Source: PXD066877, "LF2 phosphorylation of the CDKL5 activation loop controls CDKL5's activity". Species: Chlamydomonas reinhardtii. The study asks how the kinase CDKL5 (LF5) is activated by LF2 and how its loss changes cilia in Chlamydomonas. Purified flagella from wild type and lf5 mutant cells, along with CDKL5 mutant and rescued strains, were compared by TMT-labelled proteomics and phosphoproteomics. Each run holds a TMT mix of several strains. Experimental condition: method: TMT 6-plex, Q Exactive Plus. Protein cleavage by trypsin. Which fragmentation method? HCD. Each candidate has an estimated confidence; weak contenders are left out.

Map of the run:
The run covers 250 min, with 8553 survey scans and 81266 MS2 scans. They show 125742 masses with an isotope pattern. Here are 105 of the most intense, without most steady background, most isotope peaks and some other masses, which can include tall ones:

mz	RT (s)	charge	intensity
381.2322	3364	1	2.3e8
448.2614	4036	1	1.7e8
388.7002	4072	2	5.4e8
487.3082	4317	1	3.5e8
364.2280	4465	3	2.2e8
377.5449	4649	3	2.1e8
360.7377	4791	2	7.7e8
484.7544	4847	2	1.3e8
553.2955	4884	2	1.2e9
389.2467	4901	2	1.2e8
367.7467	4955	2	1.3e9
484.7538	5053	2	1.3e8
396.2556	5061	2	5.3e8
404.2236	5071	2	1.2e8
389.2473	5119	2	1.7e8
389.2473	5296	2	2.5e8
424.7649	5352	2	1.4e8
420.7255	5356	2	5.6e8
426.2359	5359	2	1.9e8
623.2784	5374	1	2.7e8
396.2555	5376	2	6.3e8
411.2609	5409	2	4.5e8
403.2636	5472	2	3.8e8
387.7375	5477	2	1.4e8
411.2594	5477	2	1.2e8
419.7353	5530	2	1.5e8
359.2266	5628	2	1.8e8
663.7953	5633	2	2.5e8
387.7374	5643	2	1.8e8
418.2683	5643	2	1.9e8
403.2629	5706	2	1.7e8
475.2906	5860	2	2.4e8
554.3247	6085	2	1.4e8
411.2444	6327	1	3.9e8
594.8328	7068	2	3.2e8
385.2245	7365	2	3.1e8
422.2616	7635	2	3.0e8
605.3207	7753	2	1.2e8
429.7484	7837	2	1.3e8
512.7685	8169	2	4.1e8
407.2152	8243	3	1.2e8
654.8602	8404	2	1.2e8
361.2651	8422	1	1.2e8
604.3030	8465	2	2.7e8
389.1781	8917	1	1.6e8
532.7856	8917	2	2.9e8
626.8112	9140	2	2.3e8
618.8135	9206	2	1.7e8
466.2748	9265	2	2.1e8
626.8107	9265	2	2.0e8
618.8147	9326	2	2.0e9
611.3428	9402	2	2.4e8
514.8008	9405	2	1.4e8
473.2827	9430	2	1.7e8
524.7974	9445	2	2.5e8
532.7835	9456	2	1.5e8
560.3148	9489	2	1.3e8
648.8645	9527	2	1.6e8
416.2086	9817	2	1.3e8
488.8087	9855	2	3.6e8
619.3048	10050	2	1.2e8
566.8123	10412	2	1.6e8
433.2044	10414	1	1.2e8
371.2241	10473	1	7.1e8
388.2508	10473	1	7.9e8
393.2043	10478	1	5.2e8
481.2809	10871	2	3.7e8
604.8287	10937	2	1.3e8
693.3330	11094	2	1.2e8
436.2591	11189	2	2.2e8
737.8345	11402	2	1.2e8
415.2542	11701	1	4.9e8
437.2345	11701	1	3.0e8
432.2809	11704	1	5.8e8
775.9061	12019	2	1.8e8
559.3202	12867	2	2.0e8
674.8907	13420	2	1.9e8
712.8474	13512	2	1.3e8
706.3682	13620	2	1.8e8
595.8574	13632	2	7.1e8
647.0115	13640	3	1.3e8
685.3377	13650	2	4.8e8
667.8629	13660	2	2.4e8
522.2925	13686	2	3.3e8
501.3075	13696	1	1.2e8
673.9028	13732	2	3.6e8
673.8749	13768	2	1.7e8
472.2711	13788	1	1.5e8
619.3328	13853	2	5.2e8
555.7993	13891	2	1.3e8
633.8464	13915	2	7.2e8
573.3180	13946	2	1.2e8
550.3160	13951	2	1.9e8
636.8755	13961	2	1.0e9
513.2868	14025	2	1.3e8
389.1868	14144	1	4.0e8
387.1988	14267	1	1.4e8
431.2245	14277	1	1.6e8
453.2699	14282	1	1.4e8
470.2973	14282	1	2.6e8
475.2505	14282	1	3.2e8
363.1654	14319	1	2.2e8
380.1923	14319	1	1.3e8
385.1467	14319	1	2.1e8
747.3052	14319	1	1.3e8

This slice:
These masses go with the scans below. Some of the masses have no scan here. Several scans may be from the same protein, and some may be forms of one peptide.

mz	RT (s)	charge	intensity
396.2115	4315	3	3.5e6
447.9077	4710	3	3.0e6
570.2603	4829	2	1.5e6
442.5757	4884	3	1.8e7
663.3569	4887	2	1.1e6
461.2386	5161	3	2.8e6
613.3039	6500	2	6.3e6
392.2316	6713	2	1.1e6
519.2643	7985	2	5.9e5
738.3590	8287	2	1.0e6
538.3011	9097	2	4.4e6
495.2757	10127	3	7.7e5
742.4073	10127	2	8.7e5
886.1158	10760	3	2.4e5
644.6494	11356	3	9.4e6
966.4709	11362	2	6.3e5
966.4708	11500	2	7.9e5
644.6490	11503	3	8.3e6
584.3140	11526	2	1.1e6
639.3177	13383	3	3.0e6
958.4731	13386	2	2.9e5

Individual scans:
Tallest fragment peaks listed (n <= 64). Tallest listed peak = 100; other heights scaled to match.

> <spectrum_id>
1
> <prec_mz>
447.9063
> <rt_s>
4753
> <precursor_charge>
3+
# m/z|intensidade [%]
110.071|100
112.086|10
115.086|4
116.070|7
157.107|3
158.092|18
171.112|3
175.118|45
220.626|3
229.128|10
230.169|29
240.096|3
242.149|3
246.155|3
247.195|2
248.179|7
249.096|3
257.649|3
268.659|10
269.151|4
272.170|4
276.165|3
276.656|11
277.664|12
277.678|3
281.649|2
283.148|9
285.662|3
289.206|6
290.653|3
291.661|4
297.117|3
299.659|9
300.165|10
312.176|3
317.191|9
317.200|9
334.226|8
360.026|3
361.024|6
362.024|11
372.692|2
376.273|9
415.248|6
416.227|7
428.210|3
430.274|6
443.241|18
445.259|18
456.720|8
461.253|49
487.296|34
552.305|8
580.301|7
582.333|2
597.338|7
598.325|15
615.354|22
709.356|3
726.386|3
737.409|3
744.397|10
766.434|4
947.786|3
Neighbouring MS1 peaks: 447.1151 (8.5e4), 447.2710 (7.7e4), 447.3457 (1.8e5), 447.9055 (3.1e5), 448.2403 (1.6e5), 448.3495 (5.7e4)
Best match: (tmt)-SQH(ox)EQGIAAR (0.45) or another sequence or form (0.55)
From: Uncharacterized protein (CHLRE_12g531800v5, A8IVW2), if the peptide is right
Peaks accounted for: 110.071 [immonium H]; 175.118 [y1+]; 487.296 [y5+]; 230.169 [tag ion]; 615.354 [y6+]; 445.259 [b2+]; 158.092 [y1-NH3+]; 598.325 [y6-NH3+]; 300.165 [y3-NH3+]; 112.086 [immonium R-NH3]; 229.128 [y2-NH3+]; 744.397 [y7+]; 317.191 [y3+]; 317.200 [b1+]; 299.659 [b3++]; 456.720 [b6++]; 580.301 [b3-H2O+]; 430.274 [y4+]; 289.206 [a1+]; 157.107 [y1-H2O+]; 428.210 [b5++]; 726.386 [y7-H2O+]; 171.112 [internal GI]; 246.155 [y2+]; 290.653 [b3-H2O++]; 242.149 [internal GIA]

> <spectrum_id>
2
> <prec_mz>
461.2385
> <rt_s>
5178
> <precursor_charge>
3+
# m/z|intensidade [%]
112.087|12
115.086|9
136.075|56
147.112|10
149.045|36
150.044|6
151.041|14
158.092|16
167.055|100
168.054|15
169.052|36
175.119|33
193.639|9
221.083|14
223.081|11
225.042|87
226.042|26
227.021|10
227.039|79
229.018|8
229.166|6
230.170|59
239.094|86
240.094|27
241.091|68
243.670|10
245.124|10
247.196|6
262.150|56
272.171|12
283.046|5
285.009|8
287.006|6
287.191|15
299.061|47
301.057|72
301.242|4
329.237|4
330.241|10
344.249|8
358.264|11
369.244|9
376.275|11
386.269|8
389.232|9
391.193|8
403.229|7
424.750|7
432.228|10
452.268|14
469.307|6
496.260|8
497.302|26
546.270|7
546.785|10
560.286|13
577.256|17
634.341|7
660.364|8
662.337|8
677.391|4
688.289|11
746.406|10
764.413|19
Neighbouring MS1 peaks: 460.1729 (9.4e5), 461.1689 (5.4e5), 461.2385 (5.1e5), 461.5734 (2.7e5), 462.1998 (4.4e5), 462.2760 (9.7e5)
Best match: (tmt)-RQYQDAESR (0.99)
From: Uncharacterized protein (CHLRE_12g531800v5, A8IVW2)
Peaks accounted for: 230.170 [tag ion]; 136.075 [immonium Y]; 262.150 [y2+]; 175.119 [y1+]; 497.302 [b2-NH3+]; 577.256 [y5+]; 158.092 [y1-NH3+]; 112.087 [immonium R-NH3]; 688.289 [y6-NH3+]; 245.124 [y2-NH3+]; 193.639 [b1++]; 386.269 [b1+]; 496.260 [b6++]; 391.193 [y3+]; 660.364 [b3-NH3+]; 403.229 [b4++]; 677.391 [b3+]

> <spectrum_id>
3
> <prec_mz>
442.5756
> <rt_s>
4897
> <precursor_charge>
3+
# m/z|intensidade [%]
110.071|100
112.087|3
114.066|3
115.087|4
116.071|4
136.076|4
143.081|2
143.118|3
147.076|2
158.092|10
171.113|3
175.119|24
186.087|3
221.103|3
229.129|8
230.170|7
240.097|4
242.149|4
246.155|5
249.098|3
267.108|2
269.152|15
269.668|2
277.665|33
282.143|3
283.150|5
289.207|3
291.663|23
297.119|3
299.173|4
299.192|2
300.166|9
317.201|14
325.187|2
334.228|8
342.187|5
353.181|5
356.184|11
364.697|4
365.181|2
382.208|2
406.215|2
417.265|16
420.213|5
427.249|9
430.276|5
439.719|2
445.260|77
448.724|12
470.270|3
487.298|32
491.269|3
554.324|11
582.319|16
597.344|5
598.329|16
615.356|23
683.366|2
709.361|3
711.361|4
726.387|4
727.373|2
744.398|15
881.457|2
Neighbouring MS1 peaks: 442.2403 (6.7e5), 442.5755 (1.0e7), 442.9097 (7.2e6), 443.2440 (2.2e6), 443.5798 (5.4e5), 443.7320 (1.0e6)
Best match: (tmt)-SQHEQGIAAR (0.99)
From: Uncharacterized protein (CHLRE_12g531800v5, A8IVW2)
Peaks accounted for: 110.071 [immonium H]; 445.260 [b2+]; 487.298 [y5+]; 175.119 [y1+]; 291.663 [b3++]; 615.356 [y6+]; 598.329 [y6-NH3+]; 582.319 [b3+]; 417.265 [a2+]; 744.398 [y7+]; 317.201 [b1+]; 448.724 [b6++]; 356.184 [b4++]; 554.324 [a3+]; 158.092 [y1-NH3+]; 427.249 [b2-H2O+]; 300.166 [y3-NH3+]; 229.129 [y2-NH3+]; 230.170 [tag ion]; 246.155 [y2+]; 420.213 [b5++]; 430.276 [y4+]; 283.150 [b3-NH3++]; 726.387 [y7-H2O+]; 115.087 [internal AA-CO]; 299.173 [internal QGI]; 711.361 [b4+]; 242.149 [internal GIA]; 112.087 [immonium R-NH3]; 289.207 [a1+]; 249.098 [internal HE-H2O]; 171.113 [internal GI]; 186.087 [internal QG]; 143.118 [internal GI-CO]; 470.270 [y5-NH3+]; 727.373 [y7-NH3+]; 683.366 [a4+]; 143.081 [internal AA]; 267.108 [internal HE]; 439.719 [b6-H2O++]; 881.457 [y8+]

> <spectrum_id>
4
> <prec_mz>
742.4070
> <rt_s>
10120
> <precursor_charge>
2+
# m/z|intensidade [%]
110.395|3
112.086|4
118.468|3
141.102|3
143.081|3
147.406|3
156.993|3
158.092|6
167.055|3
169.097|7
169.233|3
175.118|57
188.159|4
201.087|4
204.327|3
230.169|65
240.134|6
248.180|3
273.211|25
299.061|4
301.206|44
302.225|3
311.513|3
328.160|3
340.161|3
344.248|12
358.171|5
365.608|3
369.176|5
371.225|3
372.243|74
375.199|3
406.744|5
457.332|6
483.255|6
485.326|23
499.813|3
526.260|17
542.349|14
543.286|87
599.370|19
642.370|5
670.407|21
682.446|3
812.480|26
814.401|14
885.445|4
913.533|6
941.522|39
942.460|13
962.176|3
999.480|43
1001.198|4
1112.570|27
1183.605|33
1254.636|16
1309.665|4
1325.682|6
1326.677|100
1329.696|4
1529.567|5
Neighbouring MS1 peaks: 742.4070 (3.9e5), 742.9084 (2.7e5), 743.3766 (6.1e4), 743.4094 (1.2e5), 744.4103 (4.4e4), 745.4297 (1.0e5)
Best match: (tmt)-AAIGGAAAEPAAER (0.99)
From: C2H2-type domain-containing protein (CHLRE_03g152150v5, A8J2L0)
Peaks accounted for: 543.286 [y5+]; 372.243 [b2+]; 230.169 [tag ion]; 175.118 [y1+]; 301.206 [b1+]; 999.480 [y11+]; 941.522 [b9+]; 1183.605 [y13+]; 1112.570 [y12+]; 812.480 [b8+]; 273.211 [a1+]; 485.326 [b3+]; 670.407 [b6+]; 599.370 [b5+]; 526.260 [y5-NH3+]; 814.401 [y8+]; 542.349 [b4+]; 942.460 [y10+]; 344.248 [a2+]; 169.097 [internal PA]; 913.533 [a9+]; 158.092 [y1-NH3+]; 240.134 [internal PAA]; 457.332 [a3+]; 369.176 [internal AAEP]; 358.171 [y3-NH3+]; 112.086 [immonium R-NH3]; 885.445 [y9+]; 201.087 [internal AE]; 141.102 [internal PA-CO]; 143.081 [internal AA]; 375.199 [y3+]

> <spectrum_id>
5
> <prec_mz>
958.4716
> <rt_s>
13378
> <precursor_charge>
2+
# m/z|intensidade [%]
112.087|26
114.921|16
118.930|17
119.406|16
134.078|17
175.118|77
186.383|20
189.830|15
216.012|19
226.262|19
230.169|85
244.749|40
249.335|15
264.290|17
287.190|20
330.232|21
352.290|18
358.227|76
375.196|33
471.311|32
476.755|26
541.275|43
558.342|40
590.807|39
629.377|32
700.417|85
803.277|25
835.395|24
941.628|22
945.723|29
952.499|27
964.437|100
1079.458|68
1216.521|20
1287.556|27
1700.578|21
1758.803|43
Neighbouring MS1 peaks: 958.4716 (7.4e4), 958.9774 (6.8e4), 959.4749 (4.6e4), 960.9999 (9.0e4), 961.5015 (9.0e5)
Best match: (tmt)-GALSAAHDEVMTEAER (0.99)
From: Uncharacterized protein (CHLRE_12g531800v5, A8IVW2)
Peaks accounted for: 964.437 [y8+]; 700.417 [b6+]; 230.169 [tag ion]; 175.118 [y1+]; 358.227 [b2+]; 1079.458 [y9+]; 541.275 [b9++]; 558.342 [b4+]; 590.807 [b10++]; 375.196 [y3+]; 471.311 [b3+]; 629.377 [b5+]; 1287.556 [y11+]; 952.499 [b8+]; 476.755 [b8++]; 112.087 [immonium R-NH3]; 835.395 [y7+]; 330.232 [a2+]; 1216.521 [y10+]; 287.190 [b1+]

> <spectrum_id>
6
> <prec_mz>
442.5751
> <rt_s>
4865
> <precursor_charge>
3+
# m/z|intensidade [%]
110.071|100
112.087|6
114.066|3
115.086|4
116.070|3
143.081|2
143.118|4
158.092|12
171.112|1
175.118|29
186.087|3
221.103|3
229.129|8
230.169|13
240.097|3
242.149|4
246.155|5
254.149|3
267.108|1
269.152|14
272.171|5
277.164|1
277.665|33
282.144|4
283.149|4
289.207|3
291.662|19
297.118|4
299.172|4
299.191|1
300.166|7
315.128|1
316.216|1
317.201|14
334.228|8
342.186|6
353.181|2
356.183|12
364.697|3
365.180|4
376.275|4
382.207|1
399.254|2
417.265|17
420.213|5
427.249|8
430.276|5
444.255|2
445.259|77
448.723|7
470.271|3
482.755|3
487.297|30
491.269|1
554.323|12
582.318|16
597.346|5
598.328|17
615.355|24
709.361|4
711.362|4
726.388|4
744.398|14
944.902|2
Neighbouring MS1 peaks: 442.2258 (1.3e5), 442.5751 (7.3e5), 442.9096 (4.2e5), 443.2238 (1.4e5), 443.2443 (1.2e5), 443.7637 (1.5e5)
The same precursor as scan 3. Shared peaks include that scan's b5++, b6++, y1+, y2+, y4+, y5+, y6+ and y7+.
Best match: (tmt)-SQHEQGIAAR (0.99)
From: Uncharacterized protein (CHLRE_12g531800v5, A8IVW2)
Peaks accounted for: 110.071 [immonium H]; 445.259 [b2+]; 487.297 [y5+]; 175.118 [y1+]; 615.355 [y6+]; 291.662 [b3++]; 417.265 [a2+]; 598.328 [y6-NH3+]; 582.318 [b3+]; 744.398 [y7+]; 317.201 [b1+]; 230.169 [tag ion]; 158.092 [y1-NH3+]; 356.183 [b4++]; 554.323 [a3+]; 427.249 [b2-H2O+]; 229.129 [y2-NH3+]; 448.723 [b6++]; 300.166 [y3-NH3+]; 112.087 [immonium R-NH3]; 420.213 [b5++]; 246.155 [y2+]; 430.276 [y4+]; 711.362 [b4+]; 143.118 [internal GI-CO]; 283.149 [b3-NH3++]; 297.118 [internal EQG-H2O]; 726.388 [y7-H2O+]; 299.172 [internal QGI]; 115.086 [internal AA-CO]; 242.149 [internal GIA]; 289.207 [a1+]; 186.087 [internal QG]; 470.271 [y5-NH3+]; 143.081 [internal AA]; 267.108 [internal HE]; 315.128 [internal EQG]; 171.112 [internal GI]

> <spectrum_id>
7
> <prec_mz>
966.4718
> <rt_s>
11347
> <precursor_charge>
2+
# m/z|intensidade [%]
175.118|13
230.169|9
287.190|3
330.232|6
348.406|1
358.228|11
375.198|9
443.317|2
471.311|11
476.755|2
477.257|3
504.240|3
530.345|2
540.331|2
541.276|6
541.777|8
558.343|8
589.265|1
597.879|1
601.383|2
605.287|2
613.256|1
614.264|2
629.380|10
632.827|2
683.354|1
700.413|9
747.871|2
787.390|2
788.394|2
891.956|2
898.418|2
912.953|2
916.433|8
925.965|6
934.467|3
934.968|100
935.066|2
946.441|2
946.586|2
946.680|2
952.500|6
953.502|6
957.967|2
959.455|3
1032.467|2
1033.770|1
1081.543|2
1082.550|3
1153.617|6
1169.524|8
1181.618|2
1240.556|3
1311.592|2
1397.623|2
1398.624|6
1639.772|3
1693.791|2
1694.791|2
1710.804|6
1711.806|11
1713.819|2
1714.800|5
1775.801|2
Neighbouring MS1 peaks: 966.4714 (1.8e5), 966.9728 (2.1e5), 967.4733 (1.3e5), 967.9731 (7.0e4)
Against scan 5, the neutral mass is about 16.00 Da heavier. The peaks in common include scan 5's b4+, b5+, b6+, b8+, b8++, b9++, y1+ and y3+.
Best match: (tmt)-GALSAAHDEVM(ox)TEAER (0.99)
From: Uncharacterized protein (CHLRE_12g531800v5, A8IVW2)
Peaks accounted for: 175.118 [y1+]; 471.311 [b3+]; 358.228 [b2+]; 629.380 [b5+]; 230.169 [tag ion]; 700.413 [b6+]; 375.198 [y3+]; 558.343 [b4+]; 916.433 [y8-CH4SO+]; 541.777 [b9++ 13C]; 541.276 [b9++]; 953.502 [b8+ 13C]; 952.500 [b8+]; 330.232 [a2+]; 504.240 [y4+]; 287.190 [b1+]; 934.467 [precursor-CH4SO++]; 476.755 [b8++]; 601.383 [a5+]; 788.394 [y7-CH4SO+ 13C]; 530.345 [a4+]; 787.390 [y7-CH4SO+]; 1397.623 [y13-CH4SO+]; 605.287 [y5+]; 540.331 [b4-H2O+]; 1081.543 [b9+]; 443.317 [a3+]

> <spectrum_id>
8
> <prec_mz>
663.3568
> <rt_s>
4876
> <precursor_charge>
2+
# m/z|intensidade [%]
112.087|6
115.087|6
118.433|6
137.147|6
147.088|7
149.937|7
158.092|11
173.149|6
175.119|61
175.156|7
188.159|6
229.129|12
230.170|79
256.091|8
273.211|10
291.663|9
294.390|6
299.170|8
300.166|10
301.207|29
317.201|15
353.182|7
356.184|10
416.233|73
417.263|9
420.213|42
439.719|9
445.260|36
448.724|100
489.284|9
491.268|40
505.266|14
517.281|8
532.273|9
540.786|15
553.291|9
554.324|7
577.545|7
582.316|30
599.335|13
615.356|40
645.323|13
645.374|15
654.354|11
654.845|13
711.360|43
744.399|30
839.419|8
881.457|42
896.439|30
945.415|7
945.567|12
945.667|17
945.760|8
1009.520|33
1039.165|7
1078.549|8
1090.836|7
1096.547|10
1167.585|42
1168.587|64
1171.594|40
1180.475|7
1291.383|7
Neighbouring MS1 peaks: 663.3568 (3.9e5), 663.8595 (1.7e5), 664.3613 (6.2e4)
Same neutral mass as scan 6, in a different charge state and at about the same time. Shared peaks include that scan's b2+, b3+, b4+, b5++, b6++, y1+, y6+ and y7+.
Best match: (tmt)-SQHEQGIAAR (0.99)
From: Uncharacterized protein (CHLRE_12g531800v5, A8IVW2)
Peaks accounted for: 448.724 [b6++]; 230.170 [tag ion]; 175.119 [y1+]; 711.360 [b4+]; 420.213 [b5++]; 881.457 [y8+]; 615.356 [y6+]; 445.260 [b2+]; 1009.520 [b7+]; 896.439 [b6+]; 744.399 [y7+]; 582.316 [b3+]; 540.786 [b8++]; 317.201 [b1+]; 505.266 [b7++]; 654.845 [precursor-NH3++]; 229.129 [y2-NH3+]; 158.092 [y1-NH3+]; 654.354 [precursor-H2O++]; 300.166 [y3-NH3+]; 417.263 [a2+]; 439.719 [b6-H2O++]; 532.273 [b8-NH3++]; 299.170 [internal QGI]; 839.419 [b5+]; 554.324 [a3+]; 112.087 [immonium R-NH3]

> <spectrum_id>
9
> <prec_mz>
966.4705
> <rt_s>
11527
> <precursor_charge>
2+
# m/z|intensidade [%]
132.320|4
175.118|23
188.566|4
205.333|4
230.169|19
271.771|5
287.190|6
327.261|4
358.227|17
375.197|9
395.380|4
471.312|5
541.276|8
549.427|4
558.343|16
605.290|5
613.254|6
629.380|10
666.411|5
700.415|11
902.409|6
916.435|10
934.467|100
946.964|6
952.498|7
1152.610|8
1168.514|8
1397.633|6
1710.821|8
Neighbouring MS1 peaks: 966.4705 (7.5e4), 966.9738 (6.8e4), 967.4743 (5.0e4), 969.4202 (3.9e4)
The same precursor as scan 7, but 3 min later. Recurring here: that scan's b4+, b5+, b6+, b8+, b9++, y1+, y3+ and y5+.
Best match: (tmt)-GALSAAHDEVM(ox)TEAER (0.99)
From: Uncharacterized protein (CHLRE_12g531800v5, A8IVW2)
Peaks accounted for: 934.467 [precursor-CH4SO++]; 175.118 [y1+]; 230.169 [tag ion]; 358.227 [b2+]; 558.343 [b4+]; 700.415 [b6+]; 629.380 [b5+]; 916.435 [y8-CH4SO+]; 375.197 [y3+]; 1168.514 [y10-CH4SO+]; 541.276 [b9++]; 952.498 [b8+]; 287.190 [b1+]; 1397.633 [y13-CH4SO+]; 471.312 [b3+]; 605.290 [y5+]

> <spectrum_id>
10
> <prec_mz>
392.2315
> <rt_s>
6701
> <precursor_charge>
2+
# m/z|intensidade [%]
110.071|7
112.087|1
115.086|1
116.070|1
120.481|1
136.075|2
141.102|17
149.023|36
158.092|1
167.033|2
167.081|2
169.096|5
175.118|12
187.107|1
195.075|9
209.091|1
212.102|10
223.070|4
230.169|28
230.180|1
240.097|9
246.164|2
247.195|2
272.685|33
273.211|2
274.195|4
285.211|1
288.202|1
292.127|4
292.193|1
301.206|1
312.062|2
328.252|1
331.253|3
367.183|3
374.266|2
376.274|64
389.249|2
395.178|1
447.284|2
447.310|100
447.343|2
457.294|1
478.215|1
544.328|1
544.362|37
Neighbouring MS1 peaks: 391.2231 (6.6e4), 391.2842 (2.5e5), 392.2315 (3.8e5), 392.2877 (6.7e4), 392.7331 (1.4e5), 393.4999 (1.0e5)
Best match: unknown

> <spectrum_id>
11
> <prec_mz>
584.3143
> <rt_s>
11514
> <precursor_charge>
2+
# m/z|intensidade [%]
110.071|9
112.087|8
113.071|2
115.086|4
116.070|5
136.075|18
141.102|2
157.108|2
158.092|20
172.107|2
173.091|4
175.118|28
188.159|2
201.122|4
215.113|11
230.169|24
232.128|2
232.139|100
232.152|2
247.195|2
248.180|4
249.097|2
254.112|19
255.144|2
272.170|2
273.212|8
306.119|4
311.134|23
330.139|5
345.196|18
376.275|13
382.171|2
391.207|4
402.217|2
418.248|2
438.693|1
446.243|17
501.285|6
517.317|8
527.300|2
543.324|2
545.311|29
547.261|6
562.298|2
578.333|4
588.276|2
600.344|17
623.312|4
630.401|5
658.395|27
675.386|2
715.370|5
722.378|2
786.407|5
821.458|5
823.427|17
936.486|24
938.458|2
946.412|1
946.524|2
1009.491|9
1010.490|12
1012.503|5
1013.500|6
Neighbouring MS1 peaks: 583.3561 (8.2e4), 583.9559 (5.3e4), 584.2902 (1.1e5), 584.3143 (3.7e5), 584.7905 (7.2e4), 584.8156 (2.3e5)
Best match: (tmt)-DTVLYDGR (0.99)
From: Queuosine 5'-phosphate N-glycosylase/hydrolase (CHLRE_06g298950v5, A0A2K3DQT6)
Peaks accounted for: 232.139 [y2+]; 545.311 [b3+]; 175.118 [y1+]; 658.395 [b4+]; 936.486 [b6+]; 230.169 [tag ion]; 158.092 [y1-NH3+]; 136.075 [immonium Y]; 345.196 [b1+]; 446.243 [b2+]; 823.427 [y7+]; 215.113 [y2-NH3+]; 112.087 [immonium R-NH3]; 517.317 [a3+]; 330.139 [y3-NH3+]; 821.458 [b5+]; 630.401 [a4+]; 623.312 [y5+]; 201.122 [internal TV]; 418.248 [a2+]; 157.108 [y1-H2O+]; 527.300 [b3-H2O+]; 722.378 [y6+]

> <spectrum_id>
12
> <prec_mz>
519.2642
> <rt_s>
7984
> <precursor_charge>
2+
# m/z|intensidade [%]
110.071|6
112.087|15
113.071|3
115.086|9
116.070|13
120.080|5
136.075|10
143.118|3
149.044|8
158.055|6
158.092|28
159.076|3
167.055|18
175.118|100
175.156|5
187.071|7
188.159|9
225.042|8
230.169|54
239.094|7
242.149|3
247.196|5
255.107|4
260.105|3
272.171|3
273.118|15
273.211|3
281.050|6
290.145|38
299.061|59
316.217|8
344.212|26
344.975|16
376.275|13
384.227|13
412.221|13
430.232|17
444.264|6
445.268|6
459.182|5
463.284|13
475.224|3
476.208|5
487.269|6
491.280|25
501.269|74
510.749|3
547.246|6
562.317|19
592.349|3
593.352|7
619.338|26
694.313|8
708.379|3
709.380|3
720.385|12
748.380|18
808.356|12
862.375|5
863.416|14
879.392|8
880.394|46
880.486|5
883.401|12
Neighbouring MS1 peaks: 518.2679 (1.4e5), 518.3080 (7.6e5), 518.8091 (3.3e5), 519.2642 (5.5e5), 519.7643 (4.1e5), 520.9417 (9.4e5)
Best match: (tmt)-NFAGEDR (0.98)
From: Protein disulfide-isomerase (PDI, O48949)
Peaks accounted for: 175.118 [y1+]; 230.169 [tag ion]; 290.145 [y2+]; 158.092 [y1-NH3+]; 619.338 [b4+]; 344.212 [b1+]; 491.280 [b2+]; 562.317 [b3+]; 748.380 [b5+]; 112.087 [immonium R-NH3]; 273.118 [y2-NH3+]; 463.284 [a2+]; 720.385 [a5+]; 694.313 [y6+]; 316.217 [a1+]; 547.246 [y5+]; 476.208 [y4+]; 120.080 [immonium F]; 459.182 [y4-NH3+]; 510.749 [precursor-NH3++]

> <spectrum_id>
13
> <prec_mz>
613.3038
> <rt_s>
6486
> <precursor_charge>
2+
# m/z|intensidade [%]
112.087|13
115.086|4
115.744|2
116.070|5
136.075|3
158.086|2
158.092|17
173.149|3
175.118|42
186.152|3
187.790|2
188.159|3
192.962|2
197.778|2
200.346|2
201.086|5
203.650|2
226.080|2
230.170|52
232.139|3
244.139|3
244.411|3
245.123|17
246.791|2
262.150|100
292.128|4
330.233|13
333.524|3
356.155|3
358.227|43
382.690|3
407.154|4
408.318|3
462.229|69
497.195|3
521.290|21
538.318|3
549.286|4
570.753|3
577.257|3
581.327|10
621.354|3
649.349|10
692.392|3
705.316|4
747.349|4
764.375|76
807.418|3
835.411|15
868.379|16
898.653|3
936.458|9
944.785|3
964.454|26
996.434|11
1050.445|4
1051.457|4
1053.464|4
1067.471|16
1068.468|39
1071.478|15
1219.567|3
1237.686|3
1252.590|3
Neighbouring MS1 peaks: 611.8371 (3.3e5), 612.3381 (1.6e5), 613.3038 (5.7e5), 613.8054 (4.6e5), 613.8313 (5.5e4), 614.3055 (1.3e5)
Against scan 2, the neutral mass is about 156.10 Da lighter. Recurring here: that scan's y1+, y2+ and y5+. Shifted by that mass: scan 2's b3+ to 521.290 (b2+ here).
Best match: (tmt)-QYQDAESR (0.99)
From: Uncharacterized protein (CHLRE_12g531800v5, A8IVW2)
Peaks accounted for: 262.150 [y2+]; 764.375 [b4+]; 462.229 [y4+]; 230.170 [tag ion]; 358.227 [b1+]; 175.118 [y1+]; 964.454 [b6+]; 521.290 [b2+]; 158.092 [y1-NH3+]; 245.123 [y2-NH3+]; 868.379 [y7+]; 835.411 [b5+]; 330.233 [a1+]; 112.087 [immonium R-NH3]; 649.349 [b3+]; 936.458 [a6+]; 201.086 [internal AE]; 407.154 [internal YQD]; 292.128 [internal YQ]; 705.316 [y6+]; 747.349 [b4-NH3+]; 244.139 [y2-H2O+]; 621.354 [a3+]; 136.075 [immonium Y]; 577.257 [y5+]; 807.418 [a5+]

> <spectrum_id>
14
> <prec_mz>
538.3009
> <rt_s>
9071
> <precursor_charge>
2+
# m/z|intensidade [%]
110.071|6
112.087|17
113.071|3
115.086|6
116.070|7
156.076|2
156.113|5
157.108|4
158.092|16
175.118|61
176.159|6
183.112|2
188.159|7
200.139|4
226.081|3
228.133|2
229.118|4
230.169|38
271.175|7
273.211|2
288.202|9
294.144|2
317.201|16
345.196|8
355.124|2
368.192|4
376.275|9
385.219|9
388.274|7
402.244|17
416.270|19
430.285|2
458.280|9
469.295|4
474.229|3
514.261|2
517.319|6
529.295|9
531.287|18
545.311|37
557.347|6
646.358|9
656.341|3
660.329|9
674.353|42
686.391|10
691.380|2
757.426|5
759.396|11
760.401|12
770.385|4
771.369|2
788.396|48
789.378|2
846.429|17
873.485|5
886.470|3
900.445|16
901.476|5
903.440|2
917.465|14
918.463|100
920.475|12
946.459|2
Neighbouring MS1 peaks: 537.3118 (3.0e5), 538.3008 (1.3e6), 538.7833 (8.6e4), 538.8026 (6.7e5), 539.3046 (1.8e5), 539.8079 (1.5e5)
Best match: (tmt)-SVEENLR (0.99)
From: glutamate--tRNA ligase (CHLRE_11g467547v5, A8JF35)
Peaks accounted for: 175.118 [y1+]; 788.396 [b5+]; 674.353 [b4+]; 230.169 [tag ion]; 545.311 [b3+]; 416.270 [b2+]; 531.287 [y4+]; 112.087 [immonium R-NH3]; 402.244 [y3+]; 158.092 [y1-NH3+]; 317.201 [b1+]; 760.401 [a5+]; 759.396 [y6+]; 646.358 [a4+]; 385.219 [y3-NH3+]; 660.329 [y5+]; 288.202 [y2+]; 529.295 [precursor-H2O++]; 271.175 [y2-NH3+]; 388.274 [a2+]; 517.319 [a3+]; 901.476 [b6+]; 873.485 [a6+]; 770.385 [b5-H2O+]; 200.139 [internal NL-CO]; 157.108 [y1-H2O+]; 229.118 [internal VE]; 656.341 [b4-H2O+]; 228.133 [internal NL]; 514.261 [y4-NH3+]; 771.369 [b5-NH3+]

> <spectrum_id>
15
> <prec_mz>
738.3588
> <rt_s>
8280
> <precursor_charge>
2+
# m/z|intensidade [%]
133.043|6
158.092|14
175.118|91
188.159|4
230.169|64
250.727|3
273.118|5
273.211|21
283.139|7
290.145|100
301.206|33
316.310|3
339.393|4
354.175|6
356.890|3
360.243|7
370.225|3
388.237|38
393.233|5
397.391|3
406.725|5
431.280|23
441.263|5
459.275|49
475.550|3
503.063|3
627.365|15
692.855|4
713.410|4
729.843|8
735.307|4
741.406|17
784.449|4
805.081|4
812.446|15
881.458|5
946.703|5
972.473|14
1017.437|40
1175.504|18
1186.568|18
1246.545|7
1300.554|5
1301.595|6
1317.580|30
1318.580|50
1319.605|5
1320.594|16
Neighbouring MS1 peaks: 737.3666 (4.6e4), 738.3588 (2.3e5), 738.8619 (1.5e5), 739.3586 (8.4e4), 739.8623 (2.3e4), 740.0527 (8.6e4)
Best match: (tmt)-ASAPANAC(cam)VDDR (0.99)
From: Exportin-T (CHLRE_12g496200v5, A0A2K3D3L2)
Peaks accounted for: 290.145 [y2+]; 175.118 [y1+]; 230.169 [tag ion]; 459.275 [b3+]; 1017.437 [y9+]; 388.237 [b2+]; 301.206 [b1+]; 431.280 [a3+]; 273.211 [a1+]; 1175.504 [y11+]; 1186.568 [b10+]; 741.406 [b6+]; 627.365 [b5+]; 812.446 [b7+]; 158.092 [y1-NH3+]; 972.473 [b8+]; 729.843 [precursor-NH3++]; 283.139 [internal PAN]; 360.243 [a2+]; 354.175 [internal APAN]; 133.043 [immonium C(cam)]; 1301.595 [b11+]; 273.118 [y2-NH3+]; 441.263 [b3-H2O+]; 713.410 [a6+]; 735.307 [y6+]; 784.449 [a7+]; 370.225 [b2-H2O+]

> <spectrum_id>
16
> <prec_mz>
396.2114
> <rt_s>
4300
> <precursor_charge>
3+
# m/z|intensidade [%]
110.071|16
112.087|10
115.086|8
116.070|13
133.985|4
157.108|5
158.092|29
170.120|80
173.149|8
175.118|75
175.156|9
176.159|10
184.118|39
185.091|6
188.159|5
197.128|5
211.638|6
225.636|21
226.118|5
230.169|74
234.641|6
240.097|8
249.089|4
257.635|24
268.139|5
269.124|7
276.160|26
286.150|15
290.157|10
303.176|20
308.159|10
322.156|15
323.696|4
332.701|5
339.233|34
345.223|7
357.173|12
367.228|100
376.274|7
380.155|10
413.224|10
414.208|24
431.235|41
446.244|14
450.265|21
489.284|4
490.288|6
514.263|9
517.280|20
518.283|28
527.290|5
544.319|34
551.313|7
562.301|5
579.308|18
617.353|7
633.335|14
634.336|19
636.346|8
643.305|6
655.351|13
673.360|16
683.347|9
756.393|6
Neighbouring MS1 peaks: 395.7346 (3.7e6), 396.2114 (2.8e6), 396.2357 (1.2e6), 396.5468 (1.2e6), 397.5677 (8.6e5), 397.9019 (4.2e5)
Best match: (tmt)-HM(ox)ELQQR (0.99)
From: Uncharacterized protein (CHLRE_12g531800v5, A8IVW2)
Peaks accounted for: 367.228 [b1+]; 175.118 [y1+]; 230.169 [tag ion]; 431.235 [y3+]; 184.118 [b1++]; 544.319 [y4+]; 339.233 [a1+]; 158.092 [y1-NH3+]; 257.635 [b2++]; 414.208 [y3-NH3+]; 450.265 [b2-CH4SO+]; 303.176 [y2+]; 579.308 [b3-CH4SO+]; 110.071 [immonium H]; 673.360 [y5+]; 286.150 [y2-NH3+]; 322.156 [b3++]; 655.351 [y5-H2O+]; 112.087 [immonium R-NH3]; 413.224 [y3-H2O+]; 514.263 [b2+]; 756.393 [b4+]; 643.305 [b3+]; 527.290 [y4-NH3+]; 157.108 [y1-H2O+]

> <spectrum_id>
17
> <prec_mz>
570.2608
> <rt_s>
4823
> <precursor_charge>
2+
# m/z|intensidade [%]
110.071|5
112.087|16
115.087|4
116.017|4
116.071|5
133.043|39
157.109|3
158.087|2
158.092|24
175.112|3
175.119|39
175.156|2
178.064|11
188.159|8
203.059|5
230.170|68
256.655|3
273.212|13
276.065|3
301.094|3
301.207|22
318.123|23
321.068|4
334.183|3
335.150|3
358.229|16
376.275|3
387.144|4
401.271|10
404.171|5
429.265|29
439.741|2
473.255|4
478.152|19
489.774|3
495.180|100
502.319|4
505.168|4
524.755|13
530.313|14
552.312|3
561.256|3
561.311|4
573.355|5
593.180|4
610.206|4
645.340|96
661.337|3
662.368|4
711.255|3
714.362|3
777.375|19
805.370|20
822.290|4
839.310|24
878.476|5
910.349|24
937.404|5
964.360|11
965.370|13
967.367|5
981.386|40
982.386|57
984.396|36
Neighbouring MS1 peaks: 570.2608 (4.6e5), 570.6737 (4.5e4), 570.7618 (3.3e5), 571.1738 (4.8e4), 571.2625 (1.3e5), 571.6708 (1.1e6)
Best match: (tmt)-AGATDC(cam)C(cam)R (0.99)
From: RING-type domain-containing protein (CHLRE_15g639504v5, A0A2K3CWU2)
Peaks accounted for: 495.180 [y3+]; 645.340 [b5+]; 230.170 [tag ion]; 175.119 [y1+]; 133.043 [immonium C(cam)]; 429.265 [b3+]; 839.310 [y7+]; 158.092 [y1-NH3+]; 318.123 [y2-NH3+]; 301.207 [b1+]; 805.370 [b6+]; 478.152 [y3-NH3+]; 777.375 [a6+]; 112.087 [immonium R-NH3]; 358.229 [b2+]; 530.313 [b4+]; 273.212 [a1+]; 401.271 [a3+]; 502.319 [a4+]; 593.180 [y4-NH3+]; 610.206 [y4+]; 822.290 [y7-NH3+]; 321.068 [internal C(cam)C(cam)]; 276.065 [internal DC(cam)]; 335.150 [y2+]; 711.255 [y5+]; 561.256 [precursor-H2O++]; 157.109 [y1-H2O+]

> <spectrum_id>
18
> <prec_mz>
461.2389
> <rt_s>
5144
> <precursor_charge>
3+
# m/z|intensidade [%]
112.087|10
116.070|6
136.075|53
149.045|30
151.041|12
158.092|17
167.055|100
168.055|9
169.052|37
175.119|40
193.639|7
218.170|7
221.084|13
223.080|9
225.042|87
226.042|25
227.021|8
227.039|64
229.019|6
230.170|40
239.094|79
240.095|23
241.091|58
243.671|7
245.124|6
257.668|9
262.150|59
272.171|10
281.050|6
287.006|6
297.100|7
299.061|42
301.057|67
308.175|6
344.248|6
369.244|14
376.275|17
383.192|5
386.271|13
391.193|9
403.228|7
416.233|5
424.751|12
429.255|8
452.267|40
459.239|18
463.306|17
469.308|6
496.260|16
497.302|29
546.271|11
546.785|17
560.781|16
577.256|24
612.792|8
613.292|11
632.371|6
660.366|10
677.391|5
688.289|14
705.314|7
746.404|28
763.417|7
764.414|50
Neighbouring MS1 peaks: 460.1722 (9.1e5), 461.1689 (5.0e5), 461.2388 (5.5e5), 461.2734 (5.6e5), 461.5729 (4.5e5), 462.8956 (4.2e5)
Same precursor as scan 2. Shared peaks include that scan's b1++, b3+, b4++, b6++, y1+, y2+, y3+ and y5+.
Best match: (tmt)-RQYQDAESR (0.99)
From: Uncharacterized protein (CHLRE_12g531800v5, A8IVW2)
Peaks accounted for: 262.150 [y2+]; 136.075 [immonium Y]; 230.170 [tag ion]; 175.119 [y1+]; 497.302 [b2-NH3+]; 577.256 [y5+]; 158.092 [y1-NH3+]; 560.781 [b7++]; 496.260 [b6++]; 688.289 [y6-NH3+]; 386.271 [b1+]; 660.366 [b3-NH3+]; 112.087 [immonium R-NH3]; 257.668 [b2++]; 391.193 [y3+]; 403.228 [b4++]; 193.639 [b1++]; 705.314 [y6+]; 245.124 [y2-NH3+]; 677.391 [b3+]

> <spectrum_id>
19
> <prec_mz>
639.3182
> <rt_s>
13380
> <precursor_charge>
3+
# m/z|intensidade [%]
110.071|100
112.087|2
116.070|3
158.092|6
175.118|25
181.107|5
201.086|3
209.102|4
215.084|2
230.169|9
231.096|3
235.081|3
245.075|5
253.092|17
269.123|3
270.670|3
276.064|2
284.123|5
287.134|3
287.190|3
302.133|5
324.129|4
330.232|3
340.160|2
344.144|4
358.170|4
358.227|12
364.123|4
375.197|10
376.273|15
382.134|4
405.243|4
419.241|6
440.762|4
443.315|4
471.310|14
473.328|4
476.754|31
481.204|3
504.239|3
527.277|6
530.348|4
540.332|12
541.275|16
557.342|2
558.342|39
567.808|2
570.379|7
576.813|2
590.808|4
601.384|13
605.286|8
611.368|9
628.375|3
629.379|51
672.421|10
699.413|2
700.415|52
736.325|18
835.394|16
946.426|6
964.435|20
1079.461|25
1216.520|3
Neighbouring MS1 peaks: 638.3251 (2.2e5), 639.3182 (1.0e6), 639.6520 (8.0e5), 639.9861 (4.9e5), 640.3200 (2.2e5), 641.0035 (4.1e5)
Same neutral mass as scan 5, in a different charge state and at about the same time. Shared peaks include that scan's b9++, b10++, y1+, y3+, y7+, y8+, y9+ and y10+.
Best match: (tmt)-GALSAAHDEVMTEAER (0.99)
From: Uncharacterized protein (CHLRE_12g531800v5, A8IVW2)
Peaks accounted for: 110.071 [immonium H]; 700.415 [b6+]; 629.379 [b5+]; 558.342 [b4+]; 476.754 [b8++]; 1079.461 [y9+]; 175.118 [y1+]; 964.435 [y8+]; 736.325 [y6+]; 253.092 [internal HD]; 541.275 [b9++]; 835.394 [y7+]; 471.310 [b3+]; 601.384 [a5+]; 358.227 [b2+]; 540.332 [b4-H2O+]; 375.197 [y3+]; 672.421 [a6+]; 230.169 [tag ion]; 611.368 [b5-H2O+]; 605.286 [y5+]; 158.092 [y1-NH3+]; 946.426 [y8-H2O+]; 419.241 [b7++]; 181.107 [internal AH-CO]; 302.133 [internal TEA]; 245.075 [internal DE]; 284.123 [internal TEA-H2O]; 364.123 [internal HDE-H2O]; 344.144 [internal DEV]; 209.102 [internal AH]; 590.808 [b10++]; 382.134 [internal HDE]; 324.129 [internal AHD]; 358.170 [y3-NH3+]; 530.348 [a4+]; 443.315 [a3+]; 201.086 [internal EA]; 231.096 [internal TE]; 504.239 [y4+]; 287.134 [y2-NH3+]; 1216.520 [y10+]; 330.232 [a2+]; 287.190 [b1+]; 481.204 [internal HDEV]; 112.087 [immonium R-NH3]

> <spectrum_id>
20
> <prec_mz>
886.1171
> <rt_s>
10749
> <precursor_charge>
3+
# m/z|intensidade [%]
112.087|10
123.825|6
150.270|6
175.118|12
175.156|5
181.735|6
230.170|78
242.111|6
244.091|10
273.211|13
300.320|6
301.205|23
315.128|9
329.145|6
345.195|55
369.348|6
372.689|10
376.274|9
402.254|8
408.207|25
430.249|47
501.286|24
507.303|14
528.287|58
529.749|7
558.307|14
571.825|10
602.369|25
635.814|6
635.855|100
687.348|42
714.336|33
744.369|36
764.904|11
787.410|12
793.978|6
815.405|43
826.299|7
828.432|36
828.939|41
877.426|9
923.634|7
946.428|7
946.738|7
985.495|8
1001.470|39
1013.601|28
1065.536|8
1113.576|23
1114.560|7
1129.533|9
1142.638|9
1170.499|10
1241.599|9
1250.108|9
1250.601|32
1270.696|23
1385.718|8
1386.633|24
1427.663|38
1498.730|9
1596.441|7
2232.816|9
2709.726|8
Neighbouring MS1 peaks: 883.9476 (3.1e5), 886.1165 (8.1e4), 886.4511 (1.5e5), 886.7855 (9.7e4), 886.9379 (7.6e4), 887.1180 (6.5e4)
Best match: (tmt)-AEAGEGAADGAAADGAEGAK(tmt)PAAGGR (0.99)
From: C2H2-type domain-containing protein (CHLRE_03g152150v5, A8J2L0)
Peaks accounted for: 635.855 [y12++]; 230.170 [tag ion]; 528.287 [y6+]; 430.249 [b2+]; 815.405 [b7+]; 687.348 [b5+]; 828.939 [y17++ 13C]; 1001.470 [b9+]; 828.432 [y17++]; 744.369 [b6+]; 1013.601 [y9+]; 501.286 [b3+]; 1386.633 [b14+]; 1270.696 [y12+]; 301.205 [b1+]; 507.303 [y9++]; 558.307 [b4+]; 273.211 [a1+]; 175.118 [y1+]; 787.410 [a7+]; 244.091 [internal GEG]; 112.087 [immonium R-NH3]; 571.825 [y10++]; 877.426 [y18-NH3++]; 315.128 [internal AGEG]; 1241.599 [b25++]; 1129.533 [b11+]; 1142.638 [y10+]; 402.254 [a2+]; 1385.718 [y13+]; 985.495 [y21++]; 329.145 [internal EGAA]

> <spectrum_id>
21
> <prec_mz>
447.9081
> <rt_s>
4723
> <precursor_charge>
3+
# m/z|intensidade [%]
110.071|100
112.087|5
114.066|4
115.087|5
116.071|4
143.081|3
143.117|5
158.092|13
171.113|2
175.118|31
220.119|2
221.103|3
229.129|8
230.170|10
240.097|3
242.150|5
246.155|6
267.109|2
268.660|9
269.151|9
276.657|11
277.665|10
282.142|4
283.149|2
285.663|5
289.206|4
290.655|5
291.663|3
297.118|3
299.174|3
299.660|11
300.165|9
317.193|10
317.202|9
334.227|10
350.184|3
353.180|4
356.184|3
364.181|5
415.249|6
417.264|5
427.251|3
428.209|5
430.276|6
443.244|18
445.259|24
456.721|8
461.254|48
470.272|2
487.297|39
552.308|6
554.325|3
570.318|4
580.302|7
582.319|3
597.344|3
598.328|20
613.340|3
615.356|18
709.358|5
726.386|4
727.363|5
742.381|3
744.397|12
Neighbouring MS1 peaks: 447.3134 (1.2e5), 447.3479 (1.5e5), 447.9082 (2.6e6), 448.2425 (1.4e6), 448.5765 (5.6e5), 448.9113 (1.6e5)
Relative to scan 3, the neutral mass is about 16.00 Da heavier. The peaks in common include scan 3's b1+, b2+, y1+, y2+, y4+, y5+, y6+ and y7+. Shifted by that mass, divided by the ion's charge: scan 3's b3++ to 299.660, b4++ to 364.181, b5++ to 428.209, b6++ to 456.721.
Best match: (tmt)-SQH(ox)EQGIAAR (0.65) or another sequence or form (0.35)
From: Uncharacterized protein (CHLRE_12g531800v5, A8IVW2), if the peptide is right
Peaks accounted for: 110.071 [immonium H]; 487.297 [y5+]; 175.118 [y1+]; 445.259 [b2+]; 598.328 [y6-NH3+]; 615.356 [y6+]; 158.092 [y1-NH3+]; 744.397 [y7+]; 299.660 [b3++]; 317.193 [y3+]; 230.170 [tag ion]; 317.202 [b1+]; 300.165 [y3-NH3+]; 229.129 [y2-NH3+]; 456.721 [b6++]; 580.302 [b3-H2O+]; 246.155 [y2+]; 430.276 [y4+]; 364.181 [b4++]; 417.264 [a2+]; 143.117 [internal GI-CO]; 112.087 [immonium R-NH3]; 428.209 [b5++]; 242.150 [internal GIA]; 290.655 [b3-H2O++]; 115.087 [internal AA-CO]; 570.318 [a3+]; 726.386 [y7-H2O+]; 289.206 [a1+]; 143.081 [internal AA]; 427.251 [b2-H2O+]; 470.272 [y5-NH3+]; 171.113 [internal GI]

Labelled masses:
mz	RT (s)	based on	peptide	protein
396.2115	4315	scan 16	(tmt)-HM(ox)ELQQR	Uncharacterized protein (A8IVW2)
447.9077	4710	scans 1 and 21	(tmt)-SQH(ox)EQGIAAR (uncertain)	Uncharacterized protein (A8IVW2), if the peptide is right
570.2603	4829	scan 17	(tmt)-AGATDC(cam)C(cam)R	RING-type domain-containing protein (A0A2K3CWU2)
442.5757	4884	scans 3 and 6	(tmt)-SQHEQGIAAR	Uncharacterized protein (A8IVW2)
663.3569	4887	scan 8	(tmt)-SQHEQGIAAR	Uncharacterized protein (A8IVW2)
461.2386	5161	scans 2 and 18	(tmt)-RQYQDAESR	Uncharacterized protein (A8IVW2)
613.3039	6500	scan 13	(tmt)-QYQDAESR	Uncharacterized protein (A8IVW2)
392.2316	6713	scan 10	no label	-
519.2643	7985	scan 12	(tmt)-NFAGEDR	PDI
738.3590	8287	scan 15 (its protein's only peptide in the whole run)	(tmt)-ASAPANAC(cam)VDDR	Exportin-T (A0A2K3D3L2) (rests on one peptide)
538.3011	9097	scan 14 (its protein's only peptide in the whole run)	(tmt)-SVEENLR	glutamate--tRNA ligase (A8JF35) (rests on one peptide)
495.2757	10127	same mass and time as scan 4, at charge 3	(tmt)-AAIGGAAAEPAAER	C2H2-type domain-containing protein (A8J2L0)
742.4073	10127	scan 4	(tmt)-AAIGGAAAEPAAER	C2H2-type domain-containing protein (A8J2L0)
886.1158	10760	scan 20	(tmt)-AEAGEGAADGAAADGAEGAK(tmt)PAAGGR	C2H2-type domain-containing protein (A8J2L0)
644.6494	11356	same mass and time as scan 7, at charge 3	(tmt)-GALSAAHDEVM(ox)TEAER	Uncharacterized protein (A8IVW2)
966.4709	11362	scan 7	(tmt)-GALSAAHDEVM(ox)TEAER	Uncharacterized protein (A8IVW2)
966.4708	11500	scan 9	(tmt)-GALSAAHDEVM(ox)TEAER	Uncharacterized protein (A8IVW2)
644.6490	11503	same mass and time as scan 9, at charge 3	(tmt)-GALSAAHDEVM(ox)TEAER	Uncharacterized protein (A8IVW2)
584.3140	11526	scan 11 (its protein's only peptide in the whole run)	(tmt)-DTVLYDGR	Queuosine 5'-phosphate N-glycosylase/hydrolase (A0A2K3DQT6) (rests on one peptide)
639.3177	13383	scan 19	(tmt)-GALSAAHDEVMTEAER	Uncharacterized protein (A8IVW2)
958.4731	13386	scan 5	(tmt)-GALSAAHDEVMTEAER	Uncharacterized protein (A8IVW2)

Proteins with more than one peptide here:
- Scans 2, 3, 5, 6, 7, 8, 9, 13, 16, 18 and 19: 5 peptides of Uncharacterized protein (CHLRE_12g531800v5, A8IVW2). These scans cover residues 118-124, 264-273, 318-333 and 443-451 of its 507 residues. Scans 1 and 21 may belong here too.
- Scans 4 and 20: 2 peptides of C2H2-type domain-containing protein (CHLRE_03g152150v5, A8J2L0). These scans cover residues 170-195 and 231-244 of its 413 residues.